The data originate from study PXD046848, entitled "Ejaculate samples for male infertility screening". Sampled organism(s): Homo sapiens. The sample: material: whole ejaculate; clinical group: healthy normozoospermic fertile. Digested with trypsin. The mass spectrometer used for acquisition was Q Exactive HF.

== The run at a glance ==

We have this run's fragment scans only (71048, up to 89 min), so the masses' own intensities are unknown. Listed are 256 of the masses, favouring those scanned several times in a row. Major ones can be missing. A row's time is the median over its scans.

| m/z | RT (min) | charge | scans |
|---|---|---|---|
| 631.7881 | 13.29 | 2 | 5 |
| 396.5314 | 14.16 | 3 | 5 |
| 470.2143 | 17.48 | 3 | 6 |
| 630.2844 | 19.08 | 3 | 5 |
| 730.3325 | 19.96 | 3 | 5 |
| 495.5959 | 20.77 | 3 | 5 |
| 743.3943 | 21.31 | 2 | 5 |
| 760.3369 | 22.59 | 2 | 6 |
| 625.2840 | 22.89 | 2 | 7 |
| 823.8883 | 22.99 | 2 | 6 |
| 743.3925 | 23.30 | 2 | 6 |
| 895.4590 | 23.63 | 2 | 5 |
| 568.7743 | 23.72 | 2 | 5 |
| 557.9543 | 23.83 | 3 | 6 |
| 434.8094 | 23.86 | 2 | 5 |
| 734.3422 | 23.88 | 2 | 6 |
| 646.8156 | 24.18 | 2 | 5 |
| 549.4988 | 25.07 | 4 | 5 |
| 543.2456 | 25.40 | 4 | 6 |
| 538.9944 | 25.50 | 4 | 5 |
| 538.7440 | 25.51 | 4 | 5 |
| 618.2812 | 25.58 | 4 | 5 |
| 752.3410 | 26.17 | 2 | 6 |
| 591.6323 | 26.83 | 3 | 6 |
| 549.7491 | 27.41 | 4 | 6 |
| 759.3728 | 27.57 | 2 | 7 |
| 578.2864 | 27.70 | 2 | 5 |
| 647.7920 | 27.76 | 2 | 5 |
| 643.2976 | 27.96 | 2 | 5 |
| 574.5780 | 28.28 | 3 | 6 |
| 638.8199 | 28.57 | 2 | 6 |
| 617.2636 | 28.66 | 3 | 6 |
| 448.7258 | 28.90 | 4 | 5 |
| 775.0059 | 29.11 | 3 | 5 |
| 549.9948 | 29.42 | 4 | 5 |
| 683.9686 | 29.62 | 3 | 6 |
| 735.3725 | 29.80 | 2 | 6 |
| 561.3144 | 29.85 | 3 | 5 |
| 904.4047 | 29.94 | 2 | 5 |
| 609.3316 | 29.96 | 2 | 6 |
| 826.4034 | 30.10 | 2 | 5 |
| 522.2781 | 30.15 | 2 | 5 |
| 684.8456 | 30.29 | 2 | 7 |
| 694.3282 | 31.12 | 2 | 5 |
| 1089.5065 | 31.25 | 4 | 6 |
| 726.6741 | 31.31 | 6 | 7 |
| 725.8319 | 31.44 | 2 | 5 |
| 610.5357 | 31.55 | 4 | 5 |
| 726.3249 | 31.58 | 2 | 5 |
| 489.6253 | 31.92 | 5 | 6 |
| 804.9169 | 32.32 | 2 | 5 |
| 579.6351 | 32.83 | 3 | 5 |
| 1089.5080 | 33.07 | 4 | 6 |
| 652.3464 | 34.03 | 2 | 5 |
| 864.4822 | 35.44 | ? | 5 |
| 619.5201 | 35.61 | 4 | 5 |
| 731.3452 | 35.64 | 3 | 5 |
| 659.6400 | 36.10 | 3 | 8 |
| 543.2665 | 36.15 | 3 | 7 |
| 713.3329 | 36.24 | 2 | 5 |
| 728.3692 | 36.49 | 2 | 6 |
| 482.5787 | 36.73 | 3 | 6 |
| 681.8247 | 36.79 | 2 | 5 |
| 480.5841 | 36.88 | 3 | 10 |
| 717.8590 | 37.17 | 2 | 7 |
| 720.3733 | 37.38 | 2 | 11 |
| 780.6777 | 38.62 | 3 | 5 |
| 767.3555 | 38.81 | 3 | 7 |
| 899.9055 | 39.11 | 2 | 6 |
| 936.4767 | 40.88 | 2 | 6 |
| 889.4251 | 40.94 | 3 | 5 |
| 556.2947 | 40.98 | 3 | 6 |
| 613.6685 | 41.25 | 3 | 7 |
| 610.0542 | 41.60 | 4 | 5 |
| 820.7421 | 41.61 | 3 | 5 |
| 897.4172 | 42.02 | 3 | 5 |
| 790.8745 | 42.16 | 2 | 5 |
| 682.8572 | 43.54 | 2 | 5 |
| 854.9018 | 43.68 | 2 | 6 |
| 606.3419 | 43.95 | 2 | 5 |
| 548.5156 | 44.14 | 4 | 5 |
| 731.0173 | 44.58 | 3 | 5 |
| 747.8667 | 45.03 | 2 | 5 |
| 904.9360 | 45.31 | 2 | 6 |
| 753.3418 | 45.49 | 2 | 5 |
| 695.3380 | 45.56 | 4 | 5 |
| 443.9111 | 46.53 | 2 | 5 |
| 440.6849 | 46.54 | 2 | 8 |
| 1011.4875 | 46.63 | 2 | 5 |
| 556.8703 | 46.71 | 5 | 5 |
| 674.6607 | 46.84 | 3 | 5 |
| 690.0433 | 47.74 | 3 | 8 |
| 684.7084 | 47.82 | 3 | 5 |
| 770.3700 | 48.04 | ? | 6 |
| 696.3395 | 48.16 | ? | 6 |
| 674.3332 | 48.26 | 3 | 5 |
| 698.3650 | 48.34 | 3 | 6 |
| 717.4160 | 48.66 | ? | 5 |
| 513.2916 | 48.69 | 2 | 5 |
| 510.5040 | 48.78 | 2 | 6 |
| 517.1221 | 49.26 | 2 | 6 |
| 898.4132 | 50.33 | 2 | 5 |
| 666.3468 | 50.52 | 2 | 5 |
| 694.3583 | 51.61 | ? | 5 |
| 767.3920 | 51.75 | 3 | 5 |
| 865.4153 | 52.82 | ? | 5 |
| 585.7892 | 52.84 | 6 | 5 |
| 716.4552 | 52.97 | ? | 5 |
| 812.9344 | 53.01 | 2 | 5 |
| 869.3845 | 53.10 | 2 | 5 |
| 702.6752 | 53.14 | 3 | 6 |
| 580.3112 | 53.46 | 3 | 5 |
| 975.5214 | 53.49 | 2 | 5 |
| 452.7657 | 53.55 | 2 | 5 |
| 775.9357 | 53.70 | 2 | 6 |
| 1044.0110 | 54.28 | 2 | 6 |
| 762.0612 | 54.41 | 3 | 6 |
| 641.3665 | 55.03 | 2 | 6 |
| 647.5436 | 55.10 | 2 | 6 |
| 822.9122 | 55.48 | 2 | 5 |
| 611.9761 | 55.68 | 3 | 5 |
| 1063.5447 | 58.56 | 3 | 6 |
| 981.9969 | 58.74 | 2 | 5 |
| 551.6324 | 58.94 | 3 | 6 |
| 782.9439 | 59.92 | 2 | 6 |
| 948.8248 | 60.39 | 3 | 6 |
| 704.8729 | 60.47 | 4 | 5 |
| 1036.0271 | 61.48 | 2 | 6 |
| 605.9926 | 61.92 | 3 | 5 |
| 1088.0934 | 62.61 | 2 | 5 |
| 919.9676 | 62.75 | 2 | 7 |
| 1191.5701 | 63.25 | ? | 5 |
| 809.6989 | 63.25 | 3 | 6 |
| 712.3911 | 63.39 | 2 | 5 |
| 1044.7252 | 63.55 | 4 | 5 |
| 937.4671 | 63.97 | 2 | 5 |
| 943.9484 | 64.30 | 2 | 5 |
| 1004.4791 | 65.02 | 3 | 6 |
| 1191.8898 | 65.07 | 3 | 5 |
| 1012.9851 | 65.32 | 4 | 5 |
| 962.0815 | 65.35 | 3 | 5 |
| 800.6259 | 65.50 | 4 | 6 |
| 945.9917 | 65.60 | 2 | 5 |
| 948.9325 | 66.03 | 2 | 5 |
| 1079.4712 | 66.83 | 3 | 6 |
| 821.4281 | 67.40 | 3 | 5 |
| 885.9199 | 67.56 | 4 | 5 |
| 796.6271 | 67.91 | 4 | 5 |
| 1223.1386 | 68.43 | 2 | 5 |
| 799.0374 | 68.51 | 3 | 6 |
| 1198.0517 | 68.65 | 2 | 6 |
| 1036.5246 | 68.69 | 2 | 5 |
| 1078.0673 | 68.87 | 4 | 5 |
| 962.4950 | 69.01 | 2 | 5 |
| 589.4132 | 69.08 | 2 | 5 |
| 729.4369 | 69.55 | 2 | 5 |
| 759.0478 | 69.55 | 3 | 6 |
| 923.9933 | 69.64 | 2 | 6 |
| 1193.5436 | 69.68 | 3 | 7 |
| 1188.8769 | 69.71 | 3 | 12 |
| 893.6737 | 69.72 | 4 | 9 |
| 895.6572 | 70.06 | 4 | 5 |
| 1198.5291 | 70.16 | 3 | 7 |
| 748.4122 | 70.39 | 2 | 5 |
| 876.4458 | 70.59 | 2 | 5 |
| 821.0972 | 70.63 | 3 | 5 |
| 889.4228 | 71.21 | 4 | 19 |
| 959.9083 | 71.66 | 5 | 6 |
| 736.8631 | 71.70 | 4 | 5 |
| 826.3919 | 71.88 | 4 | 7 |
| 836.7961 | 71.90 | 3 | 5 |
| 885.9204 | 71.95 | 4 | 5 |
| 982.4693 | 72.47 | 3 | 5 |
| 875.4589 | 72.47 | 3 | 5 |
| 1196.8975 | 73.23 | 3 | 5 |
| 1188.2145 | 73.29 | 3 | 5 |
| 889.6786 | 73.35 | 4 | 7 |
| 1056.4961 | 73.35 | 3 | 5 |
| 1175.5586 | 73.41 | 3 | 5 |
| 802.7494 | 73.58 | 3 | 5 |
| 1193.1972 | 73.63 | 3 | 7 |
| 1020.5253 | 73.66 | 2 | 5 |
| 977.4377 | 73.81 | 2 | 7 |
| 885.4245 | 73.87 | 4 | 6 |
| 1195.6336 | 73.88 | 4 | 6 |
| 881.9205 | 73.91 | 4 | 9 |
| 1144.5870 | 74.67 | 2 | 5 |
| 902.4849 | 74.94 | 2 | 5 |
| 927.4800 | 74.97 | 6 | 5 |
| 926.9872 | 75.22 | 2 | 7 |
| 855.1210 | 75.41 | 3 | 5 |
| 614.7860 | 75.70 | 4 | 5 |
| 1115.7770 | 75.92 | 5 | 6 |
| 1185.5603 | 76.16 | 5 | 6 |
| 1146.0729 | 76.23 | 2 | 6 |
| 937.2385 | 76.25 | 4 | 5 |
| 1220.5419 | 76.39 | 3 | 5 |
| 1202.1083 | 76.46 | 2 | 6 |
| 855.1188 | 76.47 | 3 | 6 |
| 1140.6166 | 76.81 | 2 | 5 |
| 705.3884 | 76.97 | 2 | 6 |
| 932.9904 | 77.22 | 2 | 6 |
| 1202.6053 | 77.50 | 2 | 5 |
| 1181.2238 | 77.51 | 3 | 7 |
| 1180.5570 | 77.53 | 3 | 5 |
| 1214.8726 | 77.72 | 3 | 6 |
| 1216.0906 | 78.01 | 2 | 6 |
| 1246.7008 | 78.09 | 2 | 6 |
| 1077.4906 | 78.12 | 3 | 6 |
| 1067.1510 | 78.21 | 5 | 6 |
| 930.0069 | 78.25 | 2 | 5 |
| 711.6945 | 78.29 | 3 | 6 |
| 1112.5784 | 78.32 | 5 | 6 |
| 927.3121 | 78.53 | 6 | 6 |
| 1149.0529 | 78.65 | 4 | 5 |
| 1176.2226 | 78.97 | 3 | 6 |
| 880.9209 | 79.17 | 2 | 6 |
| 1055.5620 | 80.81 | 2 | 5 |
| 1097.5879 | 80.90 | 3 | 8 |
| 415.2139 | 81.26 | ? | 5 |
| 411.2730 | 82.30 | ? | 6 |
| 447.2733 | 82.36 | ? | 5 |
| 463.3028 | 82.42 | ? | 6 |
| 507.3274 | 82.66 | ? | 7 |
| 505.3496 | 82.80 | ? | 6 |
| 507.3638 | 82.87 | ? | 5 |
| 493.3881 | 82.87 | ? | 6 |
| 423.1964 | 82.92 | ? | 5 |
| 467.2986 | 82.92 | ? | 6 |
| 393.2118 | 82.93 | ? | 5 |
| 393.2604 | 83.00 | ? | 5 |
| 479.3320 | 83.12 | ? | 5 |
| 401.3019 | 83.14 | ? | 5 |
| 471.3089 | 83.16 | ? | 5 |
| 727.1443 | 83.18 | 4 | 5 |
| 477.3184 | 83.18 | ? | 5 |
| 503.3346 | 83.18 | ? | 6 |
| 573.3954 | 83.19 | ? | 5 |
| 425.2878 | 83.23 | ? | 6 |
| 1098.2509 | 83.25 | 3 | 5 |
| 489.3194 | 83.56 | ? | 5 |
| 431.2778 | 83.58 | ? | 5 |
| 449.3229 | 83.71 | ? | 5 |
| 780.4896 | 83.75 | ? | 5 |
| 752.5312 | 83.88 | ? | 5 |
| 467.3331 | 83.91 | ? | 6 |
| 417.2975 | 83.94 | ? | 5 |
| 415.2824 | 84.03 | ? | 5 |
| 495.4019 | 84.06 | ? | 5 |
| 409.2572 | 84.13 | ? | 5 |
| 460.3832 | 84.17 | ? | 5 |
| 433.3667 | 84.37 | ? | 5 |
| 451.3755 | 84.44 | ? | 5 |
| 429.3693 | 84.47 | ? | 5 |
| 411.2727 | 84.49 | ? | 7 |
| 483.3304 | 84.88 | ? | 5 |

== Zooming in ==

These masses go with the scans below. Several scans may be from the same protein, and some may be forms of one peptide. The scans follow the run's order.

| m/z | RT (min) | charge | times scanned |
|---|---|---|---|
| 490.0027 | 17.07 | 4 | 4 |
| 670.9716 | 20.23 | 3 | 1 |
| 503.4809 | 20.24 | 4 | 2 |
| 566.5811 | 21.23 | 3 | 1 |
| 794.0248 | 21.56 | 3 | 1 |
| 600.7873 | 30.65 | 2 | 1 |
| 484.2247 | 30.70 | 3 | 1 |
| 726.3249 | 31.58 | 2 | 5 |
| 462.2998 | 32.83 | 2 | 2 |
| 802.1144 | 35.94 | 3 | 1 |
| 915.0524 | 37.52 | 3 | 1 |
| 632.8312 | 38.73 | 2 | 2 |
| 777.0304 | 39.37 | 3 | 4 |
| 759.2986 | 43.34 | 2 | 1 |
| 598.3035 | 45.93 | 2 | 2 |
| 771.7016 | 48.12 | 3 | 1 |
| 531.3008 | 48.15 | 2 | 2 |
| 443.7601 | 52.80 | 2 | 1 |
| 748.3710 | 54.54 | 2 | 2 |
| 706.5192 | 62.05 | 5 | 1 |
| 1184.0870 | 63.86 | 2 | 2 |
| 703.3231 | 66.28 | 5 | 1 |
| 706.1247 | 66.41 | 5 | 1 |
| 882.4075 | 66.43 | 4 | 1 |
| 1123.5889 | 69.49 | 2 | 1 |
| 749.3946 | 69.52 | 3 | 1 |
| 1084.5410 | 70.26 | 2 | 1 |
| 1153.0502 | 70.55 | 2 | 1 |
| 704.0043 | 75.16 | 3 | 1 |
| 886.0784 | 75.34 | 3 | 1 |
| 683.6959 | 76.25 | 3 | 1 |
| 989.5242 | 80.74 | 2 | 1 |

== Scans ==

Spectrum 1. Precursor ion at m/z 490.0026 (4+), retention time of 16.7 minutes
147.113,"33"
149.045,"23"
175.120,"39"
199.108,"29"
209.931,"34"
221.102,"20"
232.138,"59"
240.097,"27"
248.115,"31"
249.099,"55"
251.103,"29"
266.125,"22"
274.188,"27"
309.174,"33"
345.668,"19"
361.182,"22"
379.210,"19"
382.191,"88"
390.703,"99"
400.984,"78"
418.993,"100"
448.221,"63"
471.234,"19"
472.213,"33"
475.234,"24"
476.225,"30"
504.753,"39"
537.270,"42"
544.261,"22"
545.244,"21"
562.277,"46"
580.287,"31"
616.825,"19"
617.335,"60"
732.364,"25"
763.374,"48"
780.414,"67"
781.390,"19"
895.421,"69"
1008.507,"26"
Proposed peptide: no reliable match

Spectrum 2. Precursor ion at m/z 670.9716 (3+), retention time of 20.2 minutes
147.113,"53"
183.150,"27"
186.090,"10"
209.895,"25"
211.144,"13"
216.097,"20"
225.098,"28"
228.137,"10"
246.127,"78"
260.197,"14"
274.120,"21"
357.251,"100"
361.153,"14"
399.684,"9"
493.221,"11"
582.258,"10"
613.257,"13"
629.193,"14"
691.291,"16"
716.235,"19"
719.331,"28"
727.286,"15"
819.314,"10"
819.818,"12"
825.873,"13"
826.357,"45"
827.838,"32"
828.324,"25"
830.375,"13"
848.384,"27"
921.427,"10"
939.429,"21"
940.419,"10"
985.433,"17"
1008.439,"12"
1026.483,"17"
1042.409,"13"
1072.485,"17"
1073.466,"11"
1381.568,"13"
Proposed peptide: C[Carbamidomethyl]LSHDGGVLSHESC[Carbamidomethyl]DPLK, very strong
Source protein: A disintegrin and metalloproteinase with thrombospondin motifs 1 (ADAMTS1, Q9UHI8)
Explained peaks: 147.11 -> y1; 260.20 -> y2; 357.25 -> y3; 719.33 -> y6; 848.38 -> y7; 985.43 -> y8; 493.22 -> y8 2+; 1072.49 -> y9; 825.87 -> y15 2+; 274.12 -> b2; 361.15 -> b3; 727.29 -> b7; 826.36 -> b8; 939.43 -> b9; 1026.48 -> b10; 582.26 -> b11 2+; 827.84 -> b15 2+; 830.38 -> y7-H2O; 921.43 -> b9-H2O; 1008.44 -> b10-H2O; 246.13 -> a2; 183.15 -> PL-CO internal; 211.14 -> PL internal; 225.10 -> SH internal

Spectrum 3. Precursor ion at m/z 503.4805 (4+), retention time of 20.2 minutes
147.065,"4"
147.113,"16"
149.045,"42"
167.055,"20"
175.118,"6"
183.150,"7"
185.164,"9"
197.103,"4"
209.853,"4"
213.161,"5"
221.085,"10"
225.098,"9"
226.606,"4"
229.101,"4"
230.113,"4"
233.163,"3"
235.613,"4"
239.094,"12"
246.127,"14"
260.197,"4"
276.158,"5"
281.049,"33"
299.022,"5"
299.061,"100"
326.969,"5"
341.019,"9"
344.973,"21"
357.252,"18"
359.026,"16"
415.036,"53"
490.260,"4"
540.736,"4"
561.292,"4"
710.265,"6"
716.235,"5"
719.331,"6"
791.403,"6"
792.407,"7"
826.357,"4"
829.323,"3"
Same neutral mass as scan 2, at another charge and at about the same time. The peaks in common include that scan's b8, y1, y2, y3 and y6.
Proposed peptide: C[Carbamidomethyl]LSHDGGVLSHESC[Carbamidomethyl]DPLK, strong
Source protein: A disintegrin and metalloproteinase with thrombospondin motifs 1 (ADAMTS1, Q9UHI8)
Explained peaks: 147.11 -> y1; 260.20 -> y2; 357.25 -> y3; 719.33 -> y6; 826.36 -> b8; 246.13 -> a2

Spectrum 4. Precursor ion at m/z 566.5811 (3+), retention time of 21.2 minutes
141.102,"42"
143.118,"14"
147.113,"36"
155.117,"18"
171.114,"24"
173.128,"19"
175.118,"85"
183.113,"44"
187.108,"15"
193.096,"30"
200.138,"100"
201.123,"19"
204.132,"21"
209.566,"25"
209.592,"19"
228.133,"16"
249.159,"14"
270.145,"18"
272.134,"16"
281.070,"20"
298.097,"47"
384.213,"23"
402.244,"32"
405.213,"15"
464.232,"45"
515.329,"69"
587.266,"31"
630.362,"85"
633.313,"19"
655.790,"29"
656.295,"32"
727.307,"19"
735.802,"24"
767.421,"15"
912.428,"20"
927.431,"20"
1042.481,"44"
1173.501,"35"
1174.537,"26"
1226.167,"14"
Proposed peptide: NLC[Carbamidomethyl]HMDC[Carbamidomethyl]HDLLNR, very strong
Source protein: Sperm acrosome-associated protein 5 (SPACA5, Q96QH8)
Explained peaks: 175.12 -> y1; 402.24 -> y3; 515.33 -> y4; 630.36 -> y5; 767.42 -> y6; 384.21 -> y6 2+; 927.43 -> y7; 464.23 -> y7 2+; 1042.48 -> y8; 1173.50 -> y9; 587.27 -> y9 2+; 655.79 -> y10 2+; 735.80 -> y11 2+; 228.13 -> b2; 272.13 -> y2-NH3; 200.14 -> a2; 298.10 -> C[Carbamidomethyl]H internal; 656.30 -> y10 2+ isotope

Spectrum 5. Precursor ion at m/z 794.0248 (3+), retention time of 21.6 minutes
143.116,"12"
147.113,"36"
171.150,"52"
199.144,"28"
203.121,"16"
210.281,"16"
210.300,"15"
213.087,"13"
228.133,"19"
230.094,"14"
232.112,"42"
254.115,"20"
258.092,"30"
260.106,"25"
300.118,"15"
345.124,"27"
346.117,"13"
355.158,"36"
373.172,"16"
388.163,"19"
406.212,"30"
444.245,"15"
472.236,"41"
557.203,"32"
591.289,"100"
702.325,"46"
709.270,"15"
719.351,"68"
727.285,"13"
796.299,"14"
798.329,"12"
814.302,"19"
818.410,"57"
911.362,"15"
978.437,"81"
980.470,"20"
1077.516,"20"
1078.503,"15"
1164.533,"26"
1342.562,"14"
Proposed peptide: VVDGTPC[Carbamidomethyl]SPDSTSVC[Carbamidomethyl]VQGQC[Carbamidomethyl]VK, strong
Source protein: A disintegrin and metalloproteinase with thrombospondin motifs 1 (ADAMTS1, Q9UHI8)
Explained peaks: 147.11 -> y1; 406.21 -> y3; 591.29 -> y5; 719.35 -> y6; 818.41 -> y7; 978.44 -> y8; 1077.52 -> y9; 1164.53 -> y10; 199.14 -> b2; 472.24 -> b5; 702.33 -> y6-NH3; 798.33 -> b8-H2O; 171.15 -> a2; 444.25 -> a5; 213.09 -> PD internal; 228.13 -> VQ internal; 230.09 -> PC[Carbamidomethyl]-CO internal; 232.11 -> VC[Carbamidomethyl]-CO internal; 258.09 -> PC[Carbamidomethyl] internal; 260.11 -> VC[Carbamidomethyl] internal; 300.12 -> SPD internal; 345.12 -> PC[Carbamidomethyl]S internal; 346.12 -> GQC[Carbamidomethyl] internal; 373.17 -> VDGT internal; 388.16 -> C[Carbamidomethyl]VQ internal; 557.20 -> PC[Carbamidomethyl]SPD internal

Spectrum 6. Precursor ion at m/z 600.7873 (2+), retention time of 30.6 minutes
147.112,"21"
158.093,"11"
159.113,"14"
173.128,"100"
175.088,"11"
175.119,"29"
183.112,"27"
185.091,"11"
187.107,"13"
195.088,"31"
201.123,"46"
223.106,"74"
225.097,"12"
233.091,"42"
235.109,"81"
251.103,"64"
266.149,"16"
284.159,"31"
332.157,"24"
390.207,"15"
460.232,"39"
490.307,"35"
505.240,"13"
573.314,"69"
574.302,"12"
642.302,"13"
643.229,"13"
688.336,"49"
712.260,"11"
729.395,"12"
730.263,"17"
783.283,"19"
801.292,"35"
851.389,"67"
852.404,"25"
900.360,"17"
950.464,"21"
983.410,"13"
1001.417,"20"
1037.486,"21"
Proposed peptide: YSVYDLGNNR, very strong
Source protein: Gastricsin (PGC, P20142)
Explained peaks: 175.12 -> y1; 460.23 -> y4; 573.31 -> y5; 688.34 -> y6; 851.39 -> y7; 950.46 -> y8; 1037.49 -> y9; 251.10 -> b2; 158.09 -> y1-NH3; 233.09 -> b2-H2O; 332.16 -> b3-H2O; 223.11 -> a2; 159.11 -> SV-CO internal; 187.11 -> SV internal

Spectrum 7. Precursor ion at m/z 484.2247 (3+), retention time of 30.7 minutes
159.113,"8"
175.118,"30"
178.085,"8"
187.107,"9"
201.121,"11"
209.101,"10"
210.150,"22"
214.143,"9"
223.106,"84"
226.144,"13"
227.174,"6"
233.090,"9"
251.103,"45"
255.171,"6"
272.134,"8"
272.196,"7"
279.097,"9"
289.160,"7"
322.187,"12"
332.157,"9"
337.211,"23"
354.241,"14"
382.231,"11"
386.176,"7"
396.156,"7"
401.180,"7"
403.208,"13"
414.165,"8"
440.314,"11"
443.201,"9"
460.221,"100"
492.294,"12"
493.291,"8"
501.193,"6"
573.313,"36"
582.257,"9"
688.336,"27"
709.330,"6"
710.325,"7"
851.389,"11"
Relative to scan 6, this peptide measures about 250.09 Da heavier. Shared peaks include that scan's y1, y4, y5, y6 and y7. Moved by the same mass: scan 6's b2 to 501.19 (b4 here).
Proposed peptide: SYYSVYDLGNNR, very strong
Source protein: Gastricsin (PGC, P20142)
Explained peaks: 175.12 -> y1; 289.16 -> y2; 403.21 -> y3; 460.22 -> y4; 573.31 -> y5; 688.34 -> y6; 851.39 -> y7; 251.10 -> b2; 414.17 -> b3; 501.19 -> b4; 272.13 -> y2-NH3; 443.20 -> y4-NH3; 233.09 -> b2-H2O; 396.16 -> b3-H2O; 582.26 -> b5-H2O; 223.11 -> a2; 386.18 -> a3; 159.11 -> SV-CO internal; 187.11 -> SV internal; 279.10 -> YD internal

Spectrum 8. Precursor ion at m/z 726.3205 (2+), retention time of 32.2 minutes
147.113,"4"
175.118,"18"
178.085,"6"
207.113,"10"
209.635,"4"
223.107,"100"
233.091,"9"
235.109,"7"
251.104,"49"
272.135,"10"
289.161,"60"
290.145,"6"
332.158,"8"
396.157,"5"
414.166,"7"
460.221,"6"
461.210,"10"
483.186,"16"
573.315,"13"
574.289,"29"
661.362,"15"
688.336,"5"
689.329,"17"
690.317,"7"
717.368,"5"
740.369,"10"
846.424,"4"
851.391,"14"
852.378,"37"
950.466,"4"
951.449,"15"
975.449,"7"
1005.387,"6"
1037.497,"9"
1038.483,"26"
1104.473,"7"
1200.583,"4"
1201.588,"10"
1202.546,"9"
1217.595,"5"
Against scan 7, this peptide measures about 0.97 Da heavier. The peaks in common include that scan's b2, b3, y1 and y2. Shifted by that mass: that scan's y5 to 574.29, y7 to 852.38.
Proposed peptide: SYYSVYDLGN[Deamidated]NR, strong
Source protein: Gastricsin (PGC, P20142)
Explained peaks: 175.12 -> y1; 289.16 -> y2; 461.21 -> y4; 574.29 -> y5; 689.33 -> y6; 852.38 -> y7; 951.45 -> y8; 1038.48 -> y9; 251.10 -> b2; 414.17 -> b3; 272.14 -> y2-NH3; 233.09 -> b2-H2O; 396.16 -> b3-H2O; 483.19 -> b4-H2O; 223.11 -> a2

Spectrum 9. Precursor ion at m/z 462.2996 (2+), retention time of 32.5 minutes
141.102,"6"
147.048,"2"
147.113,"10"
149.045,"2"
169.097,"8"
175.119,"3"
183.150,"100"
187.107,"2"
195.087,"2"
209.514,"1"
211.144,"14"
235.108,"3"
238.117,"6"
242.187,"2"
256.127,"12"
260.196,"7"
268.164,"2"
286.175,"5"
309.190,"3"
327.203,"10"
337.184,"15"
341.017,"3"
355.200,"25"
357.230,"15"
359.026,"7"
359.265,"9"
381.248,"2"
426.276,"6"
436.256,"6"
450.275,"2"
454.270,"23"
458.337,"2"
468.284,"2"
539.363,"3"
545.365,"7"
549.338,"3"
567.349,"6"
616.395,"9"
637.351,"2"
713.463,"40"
Proposed peptide: unidentified

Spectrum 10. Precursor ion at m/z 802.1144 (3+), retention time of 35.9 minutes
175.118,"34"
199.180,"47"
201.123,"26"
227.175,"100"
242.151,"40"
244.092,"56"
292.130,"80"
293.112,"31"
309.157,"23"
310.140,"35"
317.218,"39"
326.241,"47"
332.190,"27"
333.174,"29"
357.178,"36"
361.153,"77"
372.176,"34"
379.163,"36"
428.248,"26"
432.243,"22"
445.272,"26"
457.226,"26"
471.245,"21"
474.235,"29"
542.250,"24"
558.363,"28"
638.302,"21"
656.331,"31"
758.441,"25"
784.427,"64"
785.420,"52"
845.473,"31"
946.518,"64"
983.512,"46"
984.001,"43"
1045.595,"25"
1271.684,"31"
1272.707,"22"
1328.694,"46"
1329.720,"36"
Proposed peptide: ILVIHDEQKGPEVTSNAALTLR, strong
Source protein: A disintegrin and metalloproteinase with thrombospondin motifs 1 (ADAMTS1, Q9UHI8)
Explained peaks: 175.12 -> y1; 758.44 -> y7; 845.47 -> y8; 946.52 -> y9; 1045.60 -> y10; 1271.68 -> y12; 1328.69 -> y13; 983.51 -> y18 2+; 227.18 -> b2; 326.24 -> b3; 656.33 -> y13-NH3 2+; 784.43 -> y15-NH3 2+; 558.36 -> b5-H2O; 199.18 -> a2

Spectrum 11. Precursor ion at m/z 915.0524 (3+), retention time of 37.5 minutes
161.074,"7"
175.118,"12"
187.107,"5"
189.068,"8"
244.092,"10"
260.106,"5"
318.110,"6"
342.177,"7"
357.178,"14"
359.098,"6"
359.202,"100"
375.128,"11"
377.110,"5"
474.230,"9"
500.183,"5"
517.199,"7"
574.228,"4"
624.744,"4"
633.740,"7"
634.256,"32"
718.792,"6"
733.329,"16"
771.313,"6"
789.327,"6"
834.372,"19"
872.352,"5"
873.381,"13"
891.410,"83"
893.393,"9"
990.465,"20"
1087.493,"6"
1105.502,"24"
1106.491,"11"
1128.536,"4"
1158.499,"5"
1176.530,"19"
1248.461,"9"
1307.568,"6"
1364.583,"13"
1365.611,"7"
Proposed peptide: QDLC[Carbamidomethyl]GSQTC[Carbamidomethyl]DTLGMADVGTVC[Carbamidomethyl]DPSR, very strong
Source protein: A disintegrin and metalloproteinase with thrombospondin motifs 1 (ADAMTS1, Q9UHI8)
Explained peaks: 175.12 -> y1; 359.20 -> y3; 474.23 -> y4; 634.26 -> y5; 733.33 -> y6; 834.37 -> y7; 891.41 -> y8; 990.47 -> y9; 1105.50 -> y10; 1176.53 -> y11; 1307.57 -> y12; 1364.58 -> y13; 244.09 -> b2; 357.18 -> b3; 517.20 -> b4; 574.23 -> b5; 789.33 -> b7; 342.18 -> y3-NH3; 873.38 -> y8-H2O; 1087.49 -> y10-H2O; 1158.50 -> y11-H2O; 500.18 -> b4-NH3; 771.31 -> b7-H2O; 872.35 -> b8-H2O; 1248.46 -> b11-H2O; 161.07 -> GM-CO internal; 189.07 -> GM internal; 260.11 -> VC[Carbamidomethyl] internal; 318.11 -> MAD internal; 359.10 -> TC[Carbamidomethyl]D-H2O internal; 377.11 -> TC[Carbamidomethyl]D internal

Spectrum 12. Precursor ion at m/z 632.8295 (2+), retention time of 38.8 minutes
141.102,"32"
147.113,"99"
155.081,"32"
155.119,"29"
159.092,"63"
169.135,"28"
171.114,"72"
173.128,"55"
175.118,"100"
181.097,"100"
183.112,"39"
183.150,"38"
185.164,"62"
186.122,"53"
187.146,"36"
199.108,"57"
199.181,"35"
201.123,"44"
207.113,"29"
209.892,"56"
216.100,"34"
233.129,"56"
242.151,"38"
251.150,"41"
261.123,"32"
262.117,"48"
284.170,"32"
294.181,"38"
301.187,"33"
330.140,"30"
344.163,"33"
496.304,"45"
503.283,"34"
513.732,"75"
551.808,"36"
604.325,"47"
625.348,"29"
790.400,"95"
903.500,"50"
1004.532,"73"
Proposed peptide: YPTLWTEQVK, very strong
Source protein: SPARC-related modular calcium-binding protein 2 (SMOC2, Q9H3U7)
Explained peaks: 147.11 -> y1; 503.28 -> y4; 604.33 -> y5; 790.40 -> y6; 903.50 -> y7; 1004.53 -> y8; 261.12 -> b2; 344.16 -> b3-H2O; 233.13 -> a2; 159.09 -> immonium W

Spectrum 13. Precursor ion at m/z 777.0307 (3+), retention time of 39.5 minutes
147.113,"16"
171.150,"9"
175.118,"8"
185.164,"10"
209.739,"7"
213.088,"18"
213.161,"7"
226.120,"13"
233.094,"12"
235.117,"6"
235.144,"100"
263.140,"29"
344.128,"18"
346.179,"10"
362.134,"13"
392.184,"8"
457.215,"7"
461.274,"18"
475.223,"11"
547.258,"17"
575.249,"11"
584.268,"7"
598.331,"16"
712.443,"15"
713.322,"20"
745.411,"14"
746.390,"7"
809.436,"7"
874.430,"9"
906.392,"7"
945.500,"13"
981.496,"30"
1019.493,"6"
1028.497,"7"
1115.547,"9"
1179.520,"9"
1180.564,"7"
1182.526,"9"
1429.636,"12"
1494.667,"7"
Proposed peptide: YVETMLVADQSM[Oxidation]AEFHGSGLK, moderate / YVETM[Oxidation]LVADQSMAEFHGSGLK, very weak
These differ only in where the modification sits.
Source protein: A disintegrin and metalloproteinase with thrombospondin motifs 1 (ADAMTS1, Q9UHI8)
Explained peaks for the first candidate: 147.11 -> y1; 461.27 -> y5; 598.33 -> y6; 745.41 -> y7; 263.14 -> b2; 392.18 -> b3; 1115.55 -> y11-CH4SO; 475.22 -> b4-H2O; 235.14 -> a2; 346.18 -> TML internal

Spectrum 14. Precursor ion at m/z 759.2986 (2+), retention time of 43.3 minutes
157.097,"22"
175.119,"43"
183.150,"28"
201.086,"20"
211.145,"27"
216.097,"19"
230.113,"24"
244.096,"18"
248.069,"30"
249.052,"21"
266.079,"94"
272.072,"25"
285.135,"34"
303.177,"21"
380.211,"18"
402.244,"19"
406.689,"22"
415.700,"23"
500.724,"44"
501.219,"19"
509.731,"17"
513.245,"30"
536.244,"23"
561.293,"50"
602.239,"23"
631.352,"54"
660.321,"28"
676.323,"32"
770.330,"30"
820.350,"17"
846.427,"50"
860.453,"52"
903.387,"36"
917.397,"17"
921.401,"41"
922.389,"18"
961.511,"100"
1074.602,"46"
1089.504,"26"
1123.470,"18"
Proposed peptide: HFIDFC[Carbamidomethyl]TMAEC[Carbamidomethyl]S, very strong
Source protein: A disintegrin and metalloproteinase with thrombospondin motifs 1 (ADAMTS1, Q9UHI8)
Explained peaks: 266.08 -> y2; 285.14 -> b2; 513.25 -> b4; 660.32 -> b5; 820.35 -> b6; 921.40 -> b7; 1123.47 -> b9; 248.07 -> y2-H2O; 380.21 -> b3-H2O; 903.39 -> b7-H2O

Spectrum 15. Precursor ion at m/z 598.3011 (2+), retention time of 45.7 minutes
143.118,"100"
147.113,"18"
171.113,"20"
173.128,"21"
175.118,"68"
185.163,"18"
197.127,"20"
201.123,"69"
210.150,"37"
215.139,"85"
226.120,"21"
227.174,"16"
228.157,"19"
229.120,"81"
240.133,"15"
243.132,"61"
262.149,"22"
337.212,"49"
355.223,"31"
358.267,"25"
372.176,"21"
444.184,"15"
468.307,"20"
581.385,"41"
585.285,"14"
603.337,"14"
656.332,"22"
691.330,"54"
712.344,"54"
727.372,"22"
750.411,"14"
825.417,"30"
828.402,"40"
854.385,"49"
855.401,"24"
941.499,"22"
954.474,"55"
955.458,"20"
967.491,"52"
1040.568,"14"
Proposed peptide: VELYGC[Carbamidomethyl]LWR, very strong
Source protein: Epithelial discoidin domain-containing receptor 1 (DDR1, Q08345)
Explained peaks: 175.12 -> y1; 691.33 -> y5; 854.39 -> y6; 967.49 -> y7; 229.12 -> b2; 201.12 -> a2

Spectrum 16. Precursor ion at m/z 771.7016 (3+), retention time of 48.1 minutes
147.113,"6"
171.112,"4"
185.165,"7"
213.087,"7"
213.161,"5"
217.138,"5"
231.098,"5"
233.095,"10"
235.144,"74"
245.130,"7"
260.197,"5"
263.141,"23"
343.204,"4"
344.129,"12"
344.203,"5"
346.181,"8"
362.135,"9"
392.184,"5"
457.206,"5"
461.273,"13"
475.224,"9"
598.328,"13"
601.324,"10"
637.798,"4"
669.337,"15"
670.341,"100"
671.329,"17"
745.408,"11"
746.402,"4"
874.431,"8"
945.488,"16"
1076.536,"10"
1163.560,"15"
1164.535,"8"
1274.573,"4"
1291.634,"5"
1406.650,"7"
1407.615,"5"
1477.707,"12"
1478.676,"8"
Proposed peptide: YVETMLVADQSMAEFHGSGLK, very strong
Source protein: A disintegrin and metalloproteinase with thrombospondin motifs 1 (ADAMTS1, Q9UHI8)
Explained peaks: 147.11 -> y1; 260.20 -> y2; 461.27 -> y5; 598.33 -> y6; 745.41 -> y7; 874.43 -> y8; 945.49 -> y9; 1076.54 -> y10; 1163.56 -> y11; 1291.63 -> y12; 1406.65 -> y13; 1477.71 -> y14; 263.14 -> b2; 392.18 -> b3; 1274.57 -> y12-NH3; 637.80 -> y12-NH3 2+; 245.13 -> b2-H2O; 475.22 -> b4-H2O; 235.14 -> a2; 171.11 -> VA internal; 185.17 -> LV-CO internal; 213.09 -> ET-H2O internal; 213.16 -> LV internal; 231.10 -> ET internal; 344.20 -> MLV internal; 346.18 -> TML internal

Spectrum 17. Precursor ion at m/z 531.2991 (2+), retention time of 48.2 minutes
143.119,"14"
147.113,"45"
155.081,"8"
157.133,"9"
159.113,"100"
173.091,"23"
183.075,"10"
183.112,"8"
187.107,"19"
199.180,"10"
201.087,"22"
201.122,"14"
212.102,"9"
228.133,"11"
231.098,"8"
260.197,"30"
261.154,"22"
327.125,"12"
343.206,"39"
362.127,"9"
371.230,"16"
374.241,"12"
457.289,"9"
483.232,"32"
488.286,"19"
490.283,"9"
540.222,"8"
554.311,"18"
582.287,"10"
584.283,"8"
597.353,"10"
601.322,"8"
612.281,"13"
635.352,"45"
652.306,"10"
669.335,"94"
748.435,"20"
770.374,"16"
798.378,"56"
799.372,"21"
Proposed peptide: EALLFNLGGK, strong
Source protein: Transmembrane ascorbate-dependent reductase CYB561 (CYB561, P49447)
Explained peaks: 147.11 -> y1; 261.15 -> y3; 374.24 -> y4; 488.29 -> y5; 635.35 -> y6; 748.44 -> y7; 201.09 -> b2; 187.11 -> y2-NH3; 183.08 -> b2-H2O; 173.09 -> a2; 228.13 -> LGG internal

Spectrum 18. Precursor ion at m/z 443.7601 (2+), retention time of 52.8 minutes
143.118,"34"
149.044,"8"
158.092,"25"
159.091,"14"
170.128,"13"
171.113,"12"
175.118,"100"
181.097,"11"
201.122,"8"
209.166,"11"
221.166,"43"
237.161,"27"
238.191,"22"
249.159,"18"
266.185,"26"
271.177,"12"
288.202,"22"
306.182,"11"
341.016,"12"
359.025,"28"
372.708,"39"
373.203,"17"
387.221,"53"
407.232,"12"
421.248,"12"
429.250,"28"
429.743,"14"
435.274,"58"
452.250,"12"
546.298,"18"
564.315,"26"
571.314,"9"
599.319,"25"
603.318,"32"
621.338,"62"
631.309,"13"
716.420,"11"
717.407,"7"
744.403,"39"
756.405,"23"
Proposed peptide: unidentified

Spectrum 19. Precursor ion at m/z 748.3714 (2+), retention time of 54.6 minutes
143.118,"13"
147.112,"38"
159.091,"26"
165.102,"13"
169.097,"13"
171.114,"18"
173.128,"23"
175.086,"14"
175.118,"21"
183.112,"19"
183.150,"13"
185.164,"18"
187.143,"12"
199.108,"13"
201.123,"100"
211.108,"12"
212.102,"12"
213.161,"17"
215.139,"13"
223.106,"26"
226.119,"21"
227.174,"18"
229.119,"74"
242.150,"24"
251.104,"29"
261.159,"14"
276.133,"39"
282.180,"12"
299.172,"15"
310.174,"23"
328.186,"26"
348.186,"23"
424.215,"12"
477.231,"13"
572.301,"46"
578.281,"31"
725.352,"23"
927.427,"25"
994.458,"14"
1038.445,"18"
Proposed peptide: FQLLSWSVC[Carbamidomethyl]GGNK, strong
Source protein: C-X-C motif chemokine 16 (CXCL16, Q9H2A7)
Explained peaks: 147.11 -> y1; 261.16 -> y2; 994.46 -> y9; 276.13 -> b2; 572.30 -> b5-NH3; 159.09 -> immonium W

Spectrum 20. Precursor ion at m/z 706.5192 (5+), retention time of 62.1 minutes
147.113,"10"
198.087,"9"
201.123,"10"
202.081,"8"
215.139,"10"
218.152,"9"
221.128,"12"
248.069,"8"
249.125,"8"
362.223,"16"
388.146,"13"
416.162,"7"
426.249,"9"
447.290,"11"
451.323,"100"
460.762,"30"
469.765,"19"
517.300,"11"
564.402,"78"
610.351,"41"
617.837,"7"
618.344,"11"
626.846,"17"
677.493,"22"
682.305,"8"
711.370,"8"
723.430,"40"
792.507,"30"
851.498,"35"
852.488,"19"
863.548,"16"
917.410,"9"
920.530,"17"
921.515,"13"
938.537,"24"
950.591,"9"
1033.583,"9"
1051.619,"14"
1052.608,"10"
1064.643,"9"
Proposed peptide: SC[Carbamidomethyl]SVIEDDGLQAAFTTAHELGHVFNM[Oxidation]PHDDAK, weak
Source protein: A disintegrin and metalloproteinase with thrombospondin motifs 1 (ADAMTS1, Q9UHI8), if the peptide is right
Explained peaks: 147.11 -> y1; 218.15 -> y2; 682.31 -> y6; 917.41 -> y16 2+; 248.07 -> b2; 201.12 -> y2-NH3; 416.16 -> b4-H2O

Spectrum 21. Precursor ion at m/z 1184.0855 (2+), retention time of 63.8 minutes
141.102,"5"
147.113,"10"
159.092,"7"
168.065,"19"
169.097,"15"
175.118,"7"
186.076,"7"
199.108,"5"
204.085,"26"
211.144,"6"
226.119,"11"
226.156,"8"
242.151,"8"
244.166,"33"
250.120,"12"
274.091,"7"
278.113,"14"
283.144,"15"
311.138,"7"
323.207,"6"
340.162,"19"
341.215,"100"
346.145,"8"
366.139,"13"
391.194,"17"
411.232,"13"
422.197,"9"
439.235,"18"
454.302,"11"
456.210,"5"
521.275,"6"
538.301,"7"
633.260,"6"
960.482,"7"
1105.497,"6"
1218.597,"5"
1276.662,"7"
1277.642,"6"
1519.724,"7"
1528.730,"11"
Proposed peptide: YFPAGNVVNEGFFEENVLPPK, strong
Source protein: Golgi-associated plant pathogenesis-related protein 1 (GLIPR2, Q9H4G4)
Explained peaks: 147.11 -> y1; 244.17 -> y2; 341.22 -> y3; 454.30 -> y4; 1276.66 -> y11; 1519.72 -> y13; 311.14 -> b2; 226.16 -> y2-H2O; 323.21 -> y3-H2O; 633.26 -> b6-NH3; 283.14 -> a2; 226.12 -> PAG internal; 340.16 -> PAGN internal; 538.30 -> PAGNVV internal

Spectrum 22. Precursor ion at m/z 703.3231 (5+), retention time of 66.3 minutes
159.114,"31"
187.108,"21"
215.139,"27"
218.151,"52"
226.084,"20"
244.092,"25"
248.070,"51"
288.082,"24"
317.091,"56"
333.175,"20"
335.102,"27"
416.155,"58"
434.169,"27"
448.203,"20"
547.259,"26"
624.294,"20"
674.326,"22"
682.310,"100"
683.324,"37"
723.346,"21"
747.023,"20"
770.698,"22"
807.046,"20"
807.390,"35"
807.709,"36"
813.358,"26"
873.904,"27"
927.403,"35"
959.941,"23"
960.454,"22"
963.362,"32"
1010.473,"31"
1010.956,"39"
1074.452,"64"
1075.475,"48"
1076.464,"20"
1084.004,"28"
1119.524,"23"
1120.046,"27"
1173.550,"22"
Proposed peptide: SC[Carbamidomethyl]SVIEDDGLQAAFTTAHELGHVFNMPHDDAK, very strong
Source protein: A disintegrin and metalloproteinase with thrombospondin motifs 1 (ADAMTS1, Q9UHI8)
Explained peaks: 218.15 -> y2; 333.18 -> y3; 448.20 -> y4; 682.31 -> y6; 813.36 -> y7; 927.40 -> y8; 1074.45 -> y9; 1173.55 -> y10; 873.90 -> y15 2+; 959.94 -> y17 2+; 1010.47 -> y18 2+; 1084.00 -> y19 2+; 1119.52 -> y20 2+; 248.07 -> b2; 335.10 -> b3; 434.17 -> b4; 547.26 -> b5; 963.36 -> b9; 1076.46 -> b10; 1075.48 -> y19-NH3 2+; 317.09 -> b3-H2O; 416.16 -> b4-H2O; 159.11 -> SV-CO internal; 187.11 -> SV internal; 288.08 -> DDG internal

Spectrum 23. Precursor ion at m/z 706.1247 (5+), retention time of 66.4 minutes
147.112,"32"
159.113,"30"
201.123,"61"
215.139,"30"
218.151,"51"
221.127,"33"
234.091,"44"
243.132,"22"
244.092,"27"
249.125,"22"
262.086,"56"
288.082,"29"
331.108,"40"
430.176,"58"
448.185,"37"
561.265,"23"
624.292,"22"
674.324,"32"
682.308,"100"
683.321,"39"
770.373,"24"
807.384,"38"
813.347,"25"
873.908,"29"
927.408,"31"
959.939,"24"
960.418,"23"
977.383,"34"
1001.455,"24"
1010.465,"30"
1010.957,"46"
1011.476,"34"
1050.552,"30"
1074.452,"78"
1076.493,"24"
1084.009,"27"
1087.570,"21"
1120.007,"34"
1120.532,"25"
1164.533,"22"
Proposed peptide: SC[Propionamide]SVIEDDGLQAAFTTAHELGHVFNMPHDDAK, weak
Source protein: A disintegrin and metalloproteinase with thrombospondin motifs 1 (ADAMTS1, Q9UHI8), if the peptide is right
Explained peaks: 147.11 -> y1; 218.15 -> y2; 682.31 -> y6; 813.35 -> y7; 927.41 -> y8; 1074.45 -> y9; 873.91 -> y15 2+; 959.94 -> y17 2+; 1010.47 -> y18 2+; 1084.01 -> y19 2+; 770.37 -> y21 3+; 262.09 -> b2; 448.19 -> b4; 561.27 -> b5; 977.38 -> b9; 201.12 -> y2-NH3; 1001.46 -> y18-H2O 2+; 331.11 -> b3-H2O; 430.18 -> b4-H2O; 234.09 -> a2; 215.14 -> IE-CO internal; 221.13 -> FT-CO internal; 243.13 -> IE internal; 249.13 -> FT internal; 288.08 -> DDG internal

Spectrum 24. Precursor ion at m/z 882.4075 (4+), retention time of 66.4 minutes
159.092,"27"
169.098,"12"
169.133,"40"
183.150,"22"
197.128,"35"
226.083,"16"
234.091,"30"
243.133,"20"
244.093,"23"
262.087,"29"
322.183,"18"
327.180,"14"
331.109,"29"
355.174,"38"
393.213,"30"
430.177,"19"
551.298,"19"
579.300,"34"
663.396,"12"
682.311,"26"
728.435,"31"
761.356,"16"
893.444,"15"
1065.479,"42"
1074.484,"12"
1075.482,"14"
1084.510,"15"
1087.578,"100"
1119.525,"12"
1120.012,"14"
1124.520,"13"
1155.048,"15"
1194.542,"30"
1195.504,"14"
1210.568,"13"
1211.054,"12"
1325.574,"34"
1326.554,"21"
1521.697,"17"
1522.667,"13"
Proposed peptide: SC[Propionamide]SVIEDDGLQAAFTTAHELGHVFNMPHDDAK, weak
Source protein: A disintegrin and metalloproteinase with thrombospondin motifs 1 (ADAMTS1, Q9UHI8), if the peptide is right
Explained peaks: 682.31 -> y6; 1074.48 -> y9; 1119.53 -> y20 2+; 1155.05 -> y21 2+; 262.09 -> b2; 1065.48 -> b29 3+; 1075.48 -> y19-NH3 2+; 1210.57 -> y22-NH3 2+; 331.11 -> b3-H2O; 430.18 -> b4-H2O; 234.09 -> a2

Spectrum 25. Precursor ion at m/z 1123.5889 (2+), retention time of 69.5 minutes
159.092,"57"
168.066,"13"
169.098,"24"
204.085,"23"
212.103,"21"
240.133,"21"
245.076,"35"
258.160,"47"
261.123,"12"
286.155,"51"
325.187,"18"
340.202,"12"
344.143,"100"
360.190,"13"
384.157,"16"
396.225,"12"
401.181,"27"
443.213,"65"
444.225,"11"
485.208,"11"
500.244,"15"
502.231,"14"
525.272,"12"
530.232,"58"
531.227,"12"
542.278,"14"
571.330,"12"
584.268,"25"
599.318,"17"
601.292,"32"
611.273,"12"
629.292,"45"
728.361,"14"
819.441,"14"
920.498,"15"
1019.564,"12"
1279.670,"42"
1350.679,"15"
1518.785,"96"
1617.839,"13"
Proposed peptide: WVDEVVPAAPYVTTLETLDK, strong
Source protein: Ethanolamine-phosphate cytidylyltransferase (PCYT2, Q99447)
Explained peaks: 819.44 -> y7; 920.50 -> y8; 1019.56 -> y9; 1279.67 -> y11; 1518.79 -> y14; 286.16 -> b2; 401.18 -> b3; 530.23 -> b4; 629.29 -> b5; 728.36 -> b6; 611.27 -> b5-H2O; 258.16 -> a2; 502.23 -> a4; 169.10 -> PA internal; 240.13 -> PAA internal; 245.08 -> DE internal; 261.12 -> PY internal; 344.14 -> VDE internal; 360.19 -> PYV internal; 443.21 -> VDEV internal; 599.32 -> PAAPYV internal; 159.09 -> immonium W

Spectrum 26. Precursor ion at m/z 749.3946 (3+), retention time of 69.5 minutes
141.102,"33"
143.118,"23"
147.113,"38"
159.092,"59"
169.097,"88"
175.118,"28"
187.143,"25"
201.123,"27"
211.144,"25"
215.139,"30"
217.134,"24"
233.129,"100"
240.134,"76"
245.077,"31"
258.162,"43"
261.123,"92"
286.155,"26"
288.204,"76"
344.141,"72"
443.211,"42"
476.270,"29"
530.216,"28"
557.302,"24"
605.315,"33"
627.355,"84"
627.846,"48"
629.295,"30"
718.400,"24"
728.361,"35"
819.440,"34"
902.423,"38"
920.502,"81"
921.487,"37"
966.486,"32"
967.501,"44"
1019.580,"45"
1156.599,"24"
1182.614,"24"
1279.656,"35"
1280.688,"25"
Same neutral mass as scan 25, in a different charge state and at about the same time. Shared peaks include that scan's b2, b5, b6, y7, y8, y9 and y11.
Proposed peptide: WVDEVVPAAPYVTTLETLDK, very strong
Source protein: Ethanolamine-phosphate cytidylyltransferase (PCYT2, Q99447)
Explained peaks: 147.11 -> y1; 476.27 -> y4; 605.32 -> y5; 718.40 -> y6; 819.44 -> y7; 920.50 -> y8; 1019.58 -> y9; 1182.61 -> y10; 1279.66 -> y11; 286.16 -> b2; 530.22 -> b4; 629.30 -> b5; 728.36 -> b6; 967.50 -> b9; 258.16 -> a2; 240.13 -> PAA internal; 443.21 -> VDEV internal; 159.09 -> immonium W

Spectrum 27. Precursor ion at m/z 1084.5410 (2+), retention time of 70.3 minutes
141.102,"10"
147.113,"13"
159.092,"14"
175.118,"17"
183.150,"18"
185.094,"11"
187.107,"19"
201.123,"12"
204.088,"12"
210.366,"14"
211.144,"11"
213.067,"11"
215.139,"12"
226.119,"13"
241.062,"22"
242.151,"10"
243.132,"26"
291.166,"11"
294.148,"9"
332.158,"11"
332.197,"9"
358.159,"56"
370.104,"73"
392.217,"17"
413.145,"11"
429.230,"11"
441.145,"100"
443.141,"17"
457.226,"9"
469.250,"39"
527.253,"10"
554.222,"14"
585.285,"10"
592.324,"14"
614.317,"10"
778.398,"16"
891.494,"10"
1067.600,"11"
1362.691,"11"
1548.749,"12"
Proposed peptide: IEDVYSVEDLNIWSLTSGK, very strong
Source protein: Probable proton-coupled zinc antiporter SLC30A4 (SLC30A4, O14863)
Explained peaks: 147.11 -> y1; 291.17 -> y3; 392.22 -> y4; 592.32 -> y6; 778.40 -> y7; 891.49 -> y8; 1362.69 -> y12; 243.13 -> b2; 358.16 -> b3; 457.23 -> b4; 187.11 -> y2-NH3; 215.14 -> a2; 429.23 -> a4; 159.09 -> immonium W

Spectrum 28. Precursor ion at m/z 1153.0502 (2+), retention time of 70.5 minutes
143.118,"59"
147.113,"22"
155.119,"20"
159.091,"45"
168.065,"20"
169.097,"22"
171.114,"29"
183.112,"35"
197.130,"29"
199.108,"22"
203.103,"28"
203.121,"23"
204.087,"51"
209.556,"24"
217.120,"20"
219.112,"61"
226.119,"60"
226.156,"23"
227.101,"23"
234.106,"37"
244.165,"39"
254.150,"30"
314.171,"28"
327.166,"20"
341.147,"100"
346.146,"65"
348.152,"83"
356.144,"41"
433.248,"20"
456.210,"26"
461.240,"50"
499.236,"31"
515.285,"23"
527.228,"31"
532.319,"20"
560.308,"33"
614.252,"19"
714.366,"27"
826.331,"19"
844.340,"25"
Proposed peptide: not identified

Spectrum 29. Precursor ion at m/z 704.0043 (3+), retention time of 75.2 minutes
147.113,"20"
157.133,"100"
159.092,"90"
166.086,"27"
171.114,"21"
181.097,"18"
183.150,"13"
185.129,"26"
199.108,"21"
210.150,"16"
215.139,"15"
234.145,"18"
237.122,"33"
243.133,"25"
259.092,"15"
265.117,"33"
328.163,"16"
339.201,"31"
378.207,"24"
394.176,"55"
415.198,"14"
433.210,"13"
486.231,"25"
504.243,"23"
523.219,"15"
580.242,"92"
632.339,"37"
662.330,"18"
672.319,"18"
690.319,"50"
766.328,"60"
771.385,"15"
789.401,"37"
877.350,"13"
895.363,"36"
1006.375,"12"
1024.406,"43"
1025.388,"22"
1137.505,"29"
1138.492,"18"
Proposed peptide: AIPTFSAWVIEEWGEC[Carbamidomethyl]SK, very strong
Source protein: A disintegrin and metalloproteinase with thrombospondin motifs 1 (ADAMTS1, Q9UHI8)
Explained peaks: 147.11 -> y1; 234.15 -> y2; 394.18 -> y3; 523.22 -> y4; 580.24 -> y5; 766.33 -> y6; 895.36 -> y7; 1024.41 -> y8; 185.13 -> b2; 877.35 -> y7-H2O; 157.13 -> a2; 171.11 -> PT-CO internal; 181.10 -> PT-H2O internal; 199.11 -> PT internal; 215.14 -> IE-CO internal; 243.13 -> IE internal; 259.09 -> EE internal; 433.21 -> PTFS internal; 504.24 -> PTFSA internal; 159.09 -> immonium W

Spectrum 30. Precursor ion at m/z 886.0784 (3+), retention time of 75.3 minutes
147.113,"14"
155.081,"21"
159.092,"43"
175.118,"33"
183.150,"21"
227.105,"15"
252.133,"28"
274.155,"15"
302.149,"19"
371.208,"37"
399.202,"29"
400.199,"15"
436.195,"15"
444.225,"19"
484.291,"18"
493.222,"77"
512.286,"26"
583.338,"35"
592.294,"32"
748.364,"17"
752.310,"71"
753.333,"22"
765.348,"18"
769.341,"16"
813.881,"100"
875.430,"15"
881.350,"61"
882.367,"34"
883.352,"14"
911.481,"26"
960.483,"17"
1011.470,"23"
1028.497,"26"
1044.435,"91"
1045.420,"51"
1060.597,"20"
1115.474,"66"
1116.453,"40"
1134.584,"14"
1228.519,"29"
Proposed peptide: WAENWVLEPPGFLAYEC[Carbamidomethyl]VGTC[Carbamidomethyl]R isolated at M+2, strong
Source protein: Left-right determination factor 1 (LEFTY1, O75610)
Explained peaks: 175.12 -> y1; 436.20 -> y3; 493.22 -> y4; 592.29 -> y5; 752.31 -> y6; 881.35 -> y7; 1044.44 -> y8; 1115.47 -> y9; 765.35 -> y13 2+; 813.88 -> y14 2+; 1028.50 -> b8; 769.34 -> b6-NH3; 1011.47 -> b8-NH3; 155.08 -> PG internal; 227.11 -> EP internal; 399.20 -> PPGF internal; 400.20 -> NWV internal; 159.09 -> immonium W

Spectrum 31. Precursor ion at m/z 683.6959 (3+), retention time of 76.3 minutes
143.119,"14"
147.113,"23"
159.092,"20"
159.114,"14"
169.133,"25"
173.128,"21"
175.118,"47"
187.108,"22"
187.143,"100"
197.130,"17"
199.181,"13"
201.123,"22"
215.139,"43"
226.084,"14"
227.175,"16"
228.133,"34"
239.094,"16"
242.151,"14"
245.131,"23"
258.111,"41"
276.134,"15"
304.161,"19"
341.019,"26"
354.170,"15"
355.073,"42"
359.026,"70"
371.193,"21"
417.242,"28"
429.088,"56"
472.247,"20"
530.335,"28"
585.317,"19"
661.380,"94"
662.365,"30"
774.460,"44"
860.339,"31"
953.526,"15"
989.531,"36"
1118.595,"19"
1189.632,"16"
Proposed peptide: TLQEIFQAENTIMLLER, very strong
Source protein: Tektin-5 (TEKT5, Q96M29)
Explained peaks: 175.12 -> y1; 304.16 -> y2; 417.24 -> y3; 530.34 -> y4; 661.38 -> y5; 774.46 -> y6; 989.53 -> y8; 1118.60 -> y9; 1189.63 -> y10; 215.14 -> b2; 472.25 -> b4; 585.32 -> b5; 197.13 -> b2-H2O; 187.14 -> a2; 199.18 -> LL-CO internal; 227.18 -> LL internal; 242.15 -> LQ internal; 245.13 -> IM internal; 258.11 -> QE internal; 276.13 -> FQ internal; 371.19 -> LQE internal

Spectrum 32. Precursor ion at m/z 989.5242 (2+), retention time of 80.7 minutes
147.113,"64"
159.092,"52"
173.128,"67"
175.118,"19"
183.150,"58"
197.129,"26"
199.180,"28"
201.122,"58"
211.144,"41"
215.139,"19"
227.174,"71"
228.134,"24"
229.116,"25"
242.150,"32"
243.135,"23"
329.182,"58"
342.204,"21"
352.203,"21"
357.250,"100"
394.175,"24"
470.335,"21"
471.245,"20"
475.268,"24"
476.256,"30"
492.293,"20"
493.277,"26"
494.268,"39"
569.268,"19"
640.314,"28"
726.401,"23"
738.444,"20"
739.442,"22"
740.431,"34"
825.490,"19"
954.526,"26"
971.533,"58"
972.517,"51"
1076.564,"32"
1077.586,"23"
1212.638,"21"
Proposed peptide: unidentified

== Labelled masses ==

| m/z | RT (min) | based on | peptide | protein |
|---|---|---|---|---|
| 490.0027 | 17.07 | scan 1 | unlabelled | - |
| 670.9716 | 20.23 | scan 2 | C[Carbamidomethyl]LSHDGGVLSHESC[Carbamidomethyl]DPLK | ADAMTS1 |
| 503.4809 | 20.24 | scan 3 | C[Carbamidomethyl]LSHDGGVLSHESC[Carbamidomethyl]DPLK | ADAMTS1 |
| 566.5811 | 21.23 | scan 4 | NLC[Carbamidomethyl]HMDC[Carbamidomethyl]HDLLNR | SPACA5 |
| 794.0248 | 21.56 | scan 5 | VVDGTPC[Carbamidomethyl]SPDSTSVC[Carbamidomethyl]VQGQC[Carbamidomethyl]VK | ADAMTS1 |
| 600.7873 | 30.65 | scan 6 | YSVYDLGNNR | PGC |
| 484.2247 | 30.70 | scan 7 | SYYSVYDLGNNR | PGC |
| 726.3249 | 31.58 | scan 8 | SYYSVYDLGN[Deamidated]NR | PGC |
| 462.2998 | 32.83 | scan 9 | unlabelled | - |
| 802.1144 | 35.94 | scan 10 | ILVIHDEQKGPEVTSNAALTLR | ADAMTS1 |
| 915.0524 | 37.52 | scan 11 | QDLC[Carbamidomethyl]GSQTC[Carbamidomethyl]DTLGMADVGTVC[Carbamidomethyl]DPSR | ADAMTS1 |
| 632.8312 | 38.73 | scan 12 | YPTLWTEQVK | SMOC2 |
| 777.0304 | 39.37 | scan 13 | YVETMLVADQSM[Oxidation]AEFHGSGLK (site uncertain) | ADAMTS1 |
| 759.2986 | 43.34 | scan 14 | HFIDFC[Carbamidomethyl]TMAEC[Carbamidomethyl]S | ADAMTS1 |
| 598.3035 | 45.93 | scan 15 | VELYGC[Carbamidomethyl]LWR | DDR1 |
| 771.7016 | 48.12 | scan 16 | YVETMLVADQSMAEFHGSGLK | ADAMTS1 |
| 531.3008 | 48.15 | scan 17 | EALLFNLGGK | CYB561 |
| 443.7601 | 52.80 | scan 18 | unlabelled | - |
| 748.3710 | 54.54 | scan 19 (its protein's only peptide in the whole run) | FQLLSWSVC[Carbamidomethyl]GGNK | CXCL16 (rests on one peptide) |
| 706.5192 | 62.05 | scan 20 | SC[Carbamidomethyl]SVIEDDGLQAAFTTAHELGHVFNM[Oxidation]PHDDAK (uncertain) | ADAMTS1, if the peptide is right |
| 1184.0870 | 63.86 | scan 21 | YFPAGNVVNEGFFEENVLPPK | GLIPR2 |
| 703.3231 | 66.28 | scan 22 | SC[Carbamidomethyl]SVIEDDGLQAAFTTAHELGHVFNMPHDDAK | ADAMTS1 |
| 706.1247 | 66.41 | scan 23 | SC[Propionamide]SVIEDDGLQAAFTTAHELGHVFNMPHDDAK (only a guess) | ADAMTS1, if the peptide is right |
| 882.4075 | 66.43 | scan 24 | SC[Propionamide]SVIEDDGLQAAFTTAHELGHVFNMPHDDAK (only a guess) | ADAMTS1, if the peptide is right |
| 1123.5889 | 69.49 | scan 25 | WVDEVVPAAPYVTTLETLDK | PCYT2 |
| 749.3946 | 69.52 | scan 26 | WVDEVVPAAPYVTTLETLDK | PCYT2 |
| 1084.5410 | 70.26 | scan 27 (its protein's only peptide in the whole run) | IEDVYSVEDLNIWSLTSGK | SLC30A4 (rests on one peptide) |
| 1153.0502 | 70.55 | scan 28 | unlabelled | - |
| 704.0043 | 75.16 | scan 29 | AIPTFSAWVIEEWGEC[Carbamidomethyl]SK | ADAMTS1 |
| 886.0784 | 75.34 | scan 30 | WAENWVLEPPGFLAYEC[Carbamidomethyl]VGTC[Carbamidomethyl]R isolated at M+2 | LEFTY1 |
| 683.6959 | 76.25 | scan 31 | TLQEIFQAENTIMLLER | TEKT5 |
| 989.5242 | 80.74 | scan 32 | unlabelled | - |

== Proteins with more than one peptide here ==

- Scans 2, 3, 5, 10, 11, 13, 14, 16, 22 and 29: 8 peptides of A disintegrin and metalloproteinase with thrombospondin motifs 1 (ADAMTS1, Q9UHI8). These scans cover residues 259-279, 309-330, 359-415, 677-698, 851-868, 935-952 and 956-967 of its 967 residues. Scans 20, 23 and 24 may belong here too.
- Scans 6, 7 and 8: 2 peptides of Gastricsin (PGC, P20142). These scans cover residues 370-381 of its 388 residues.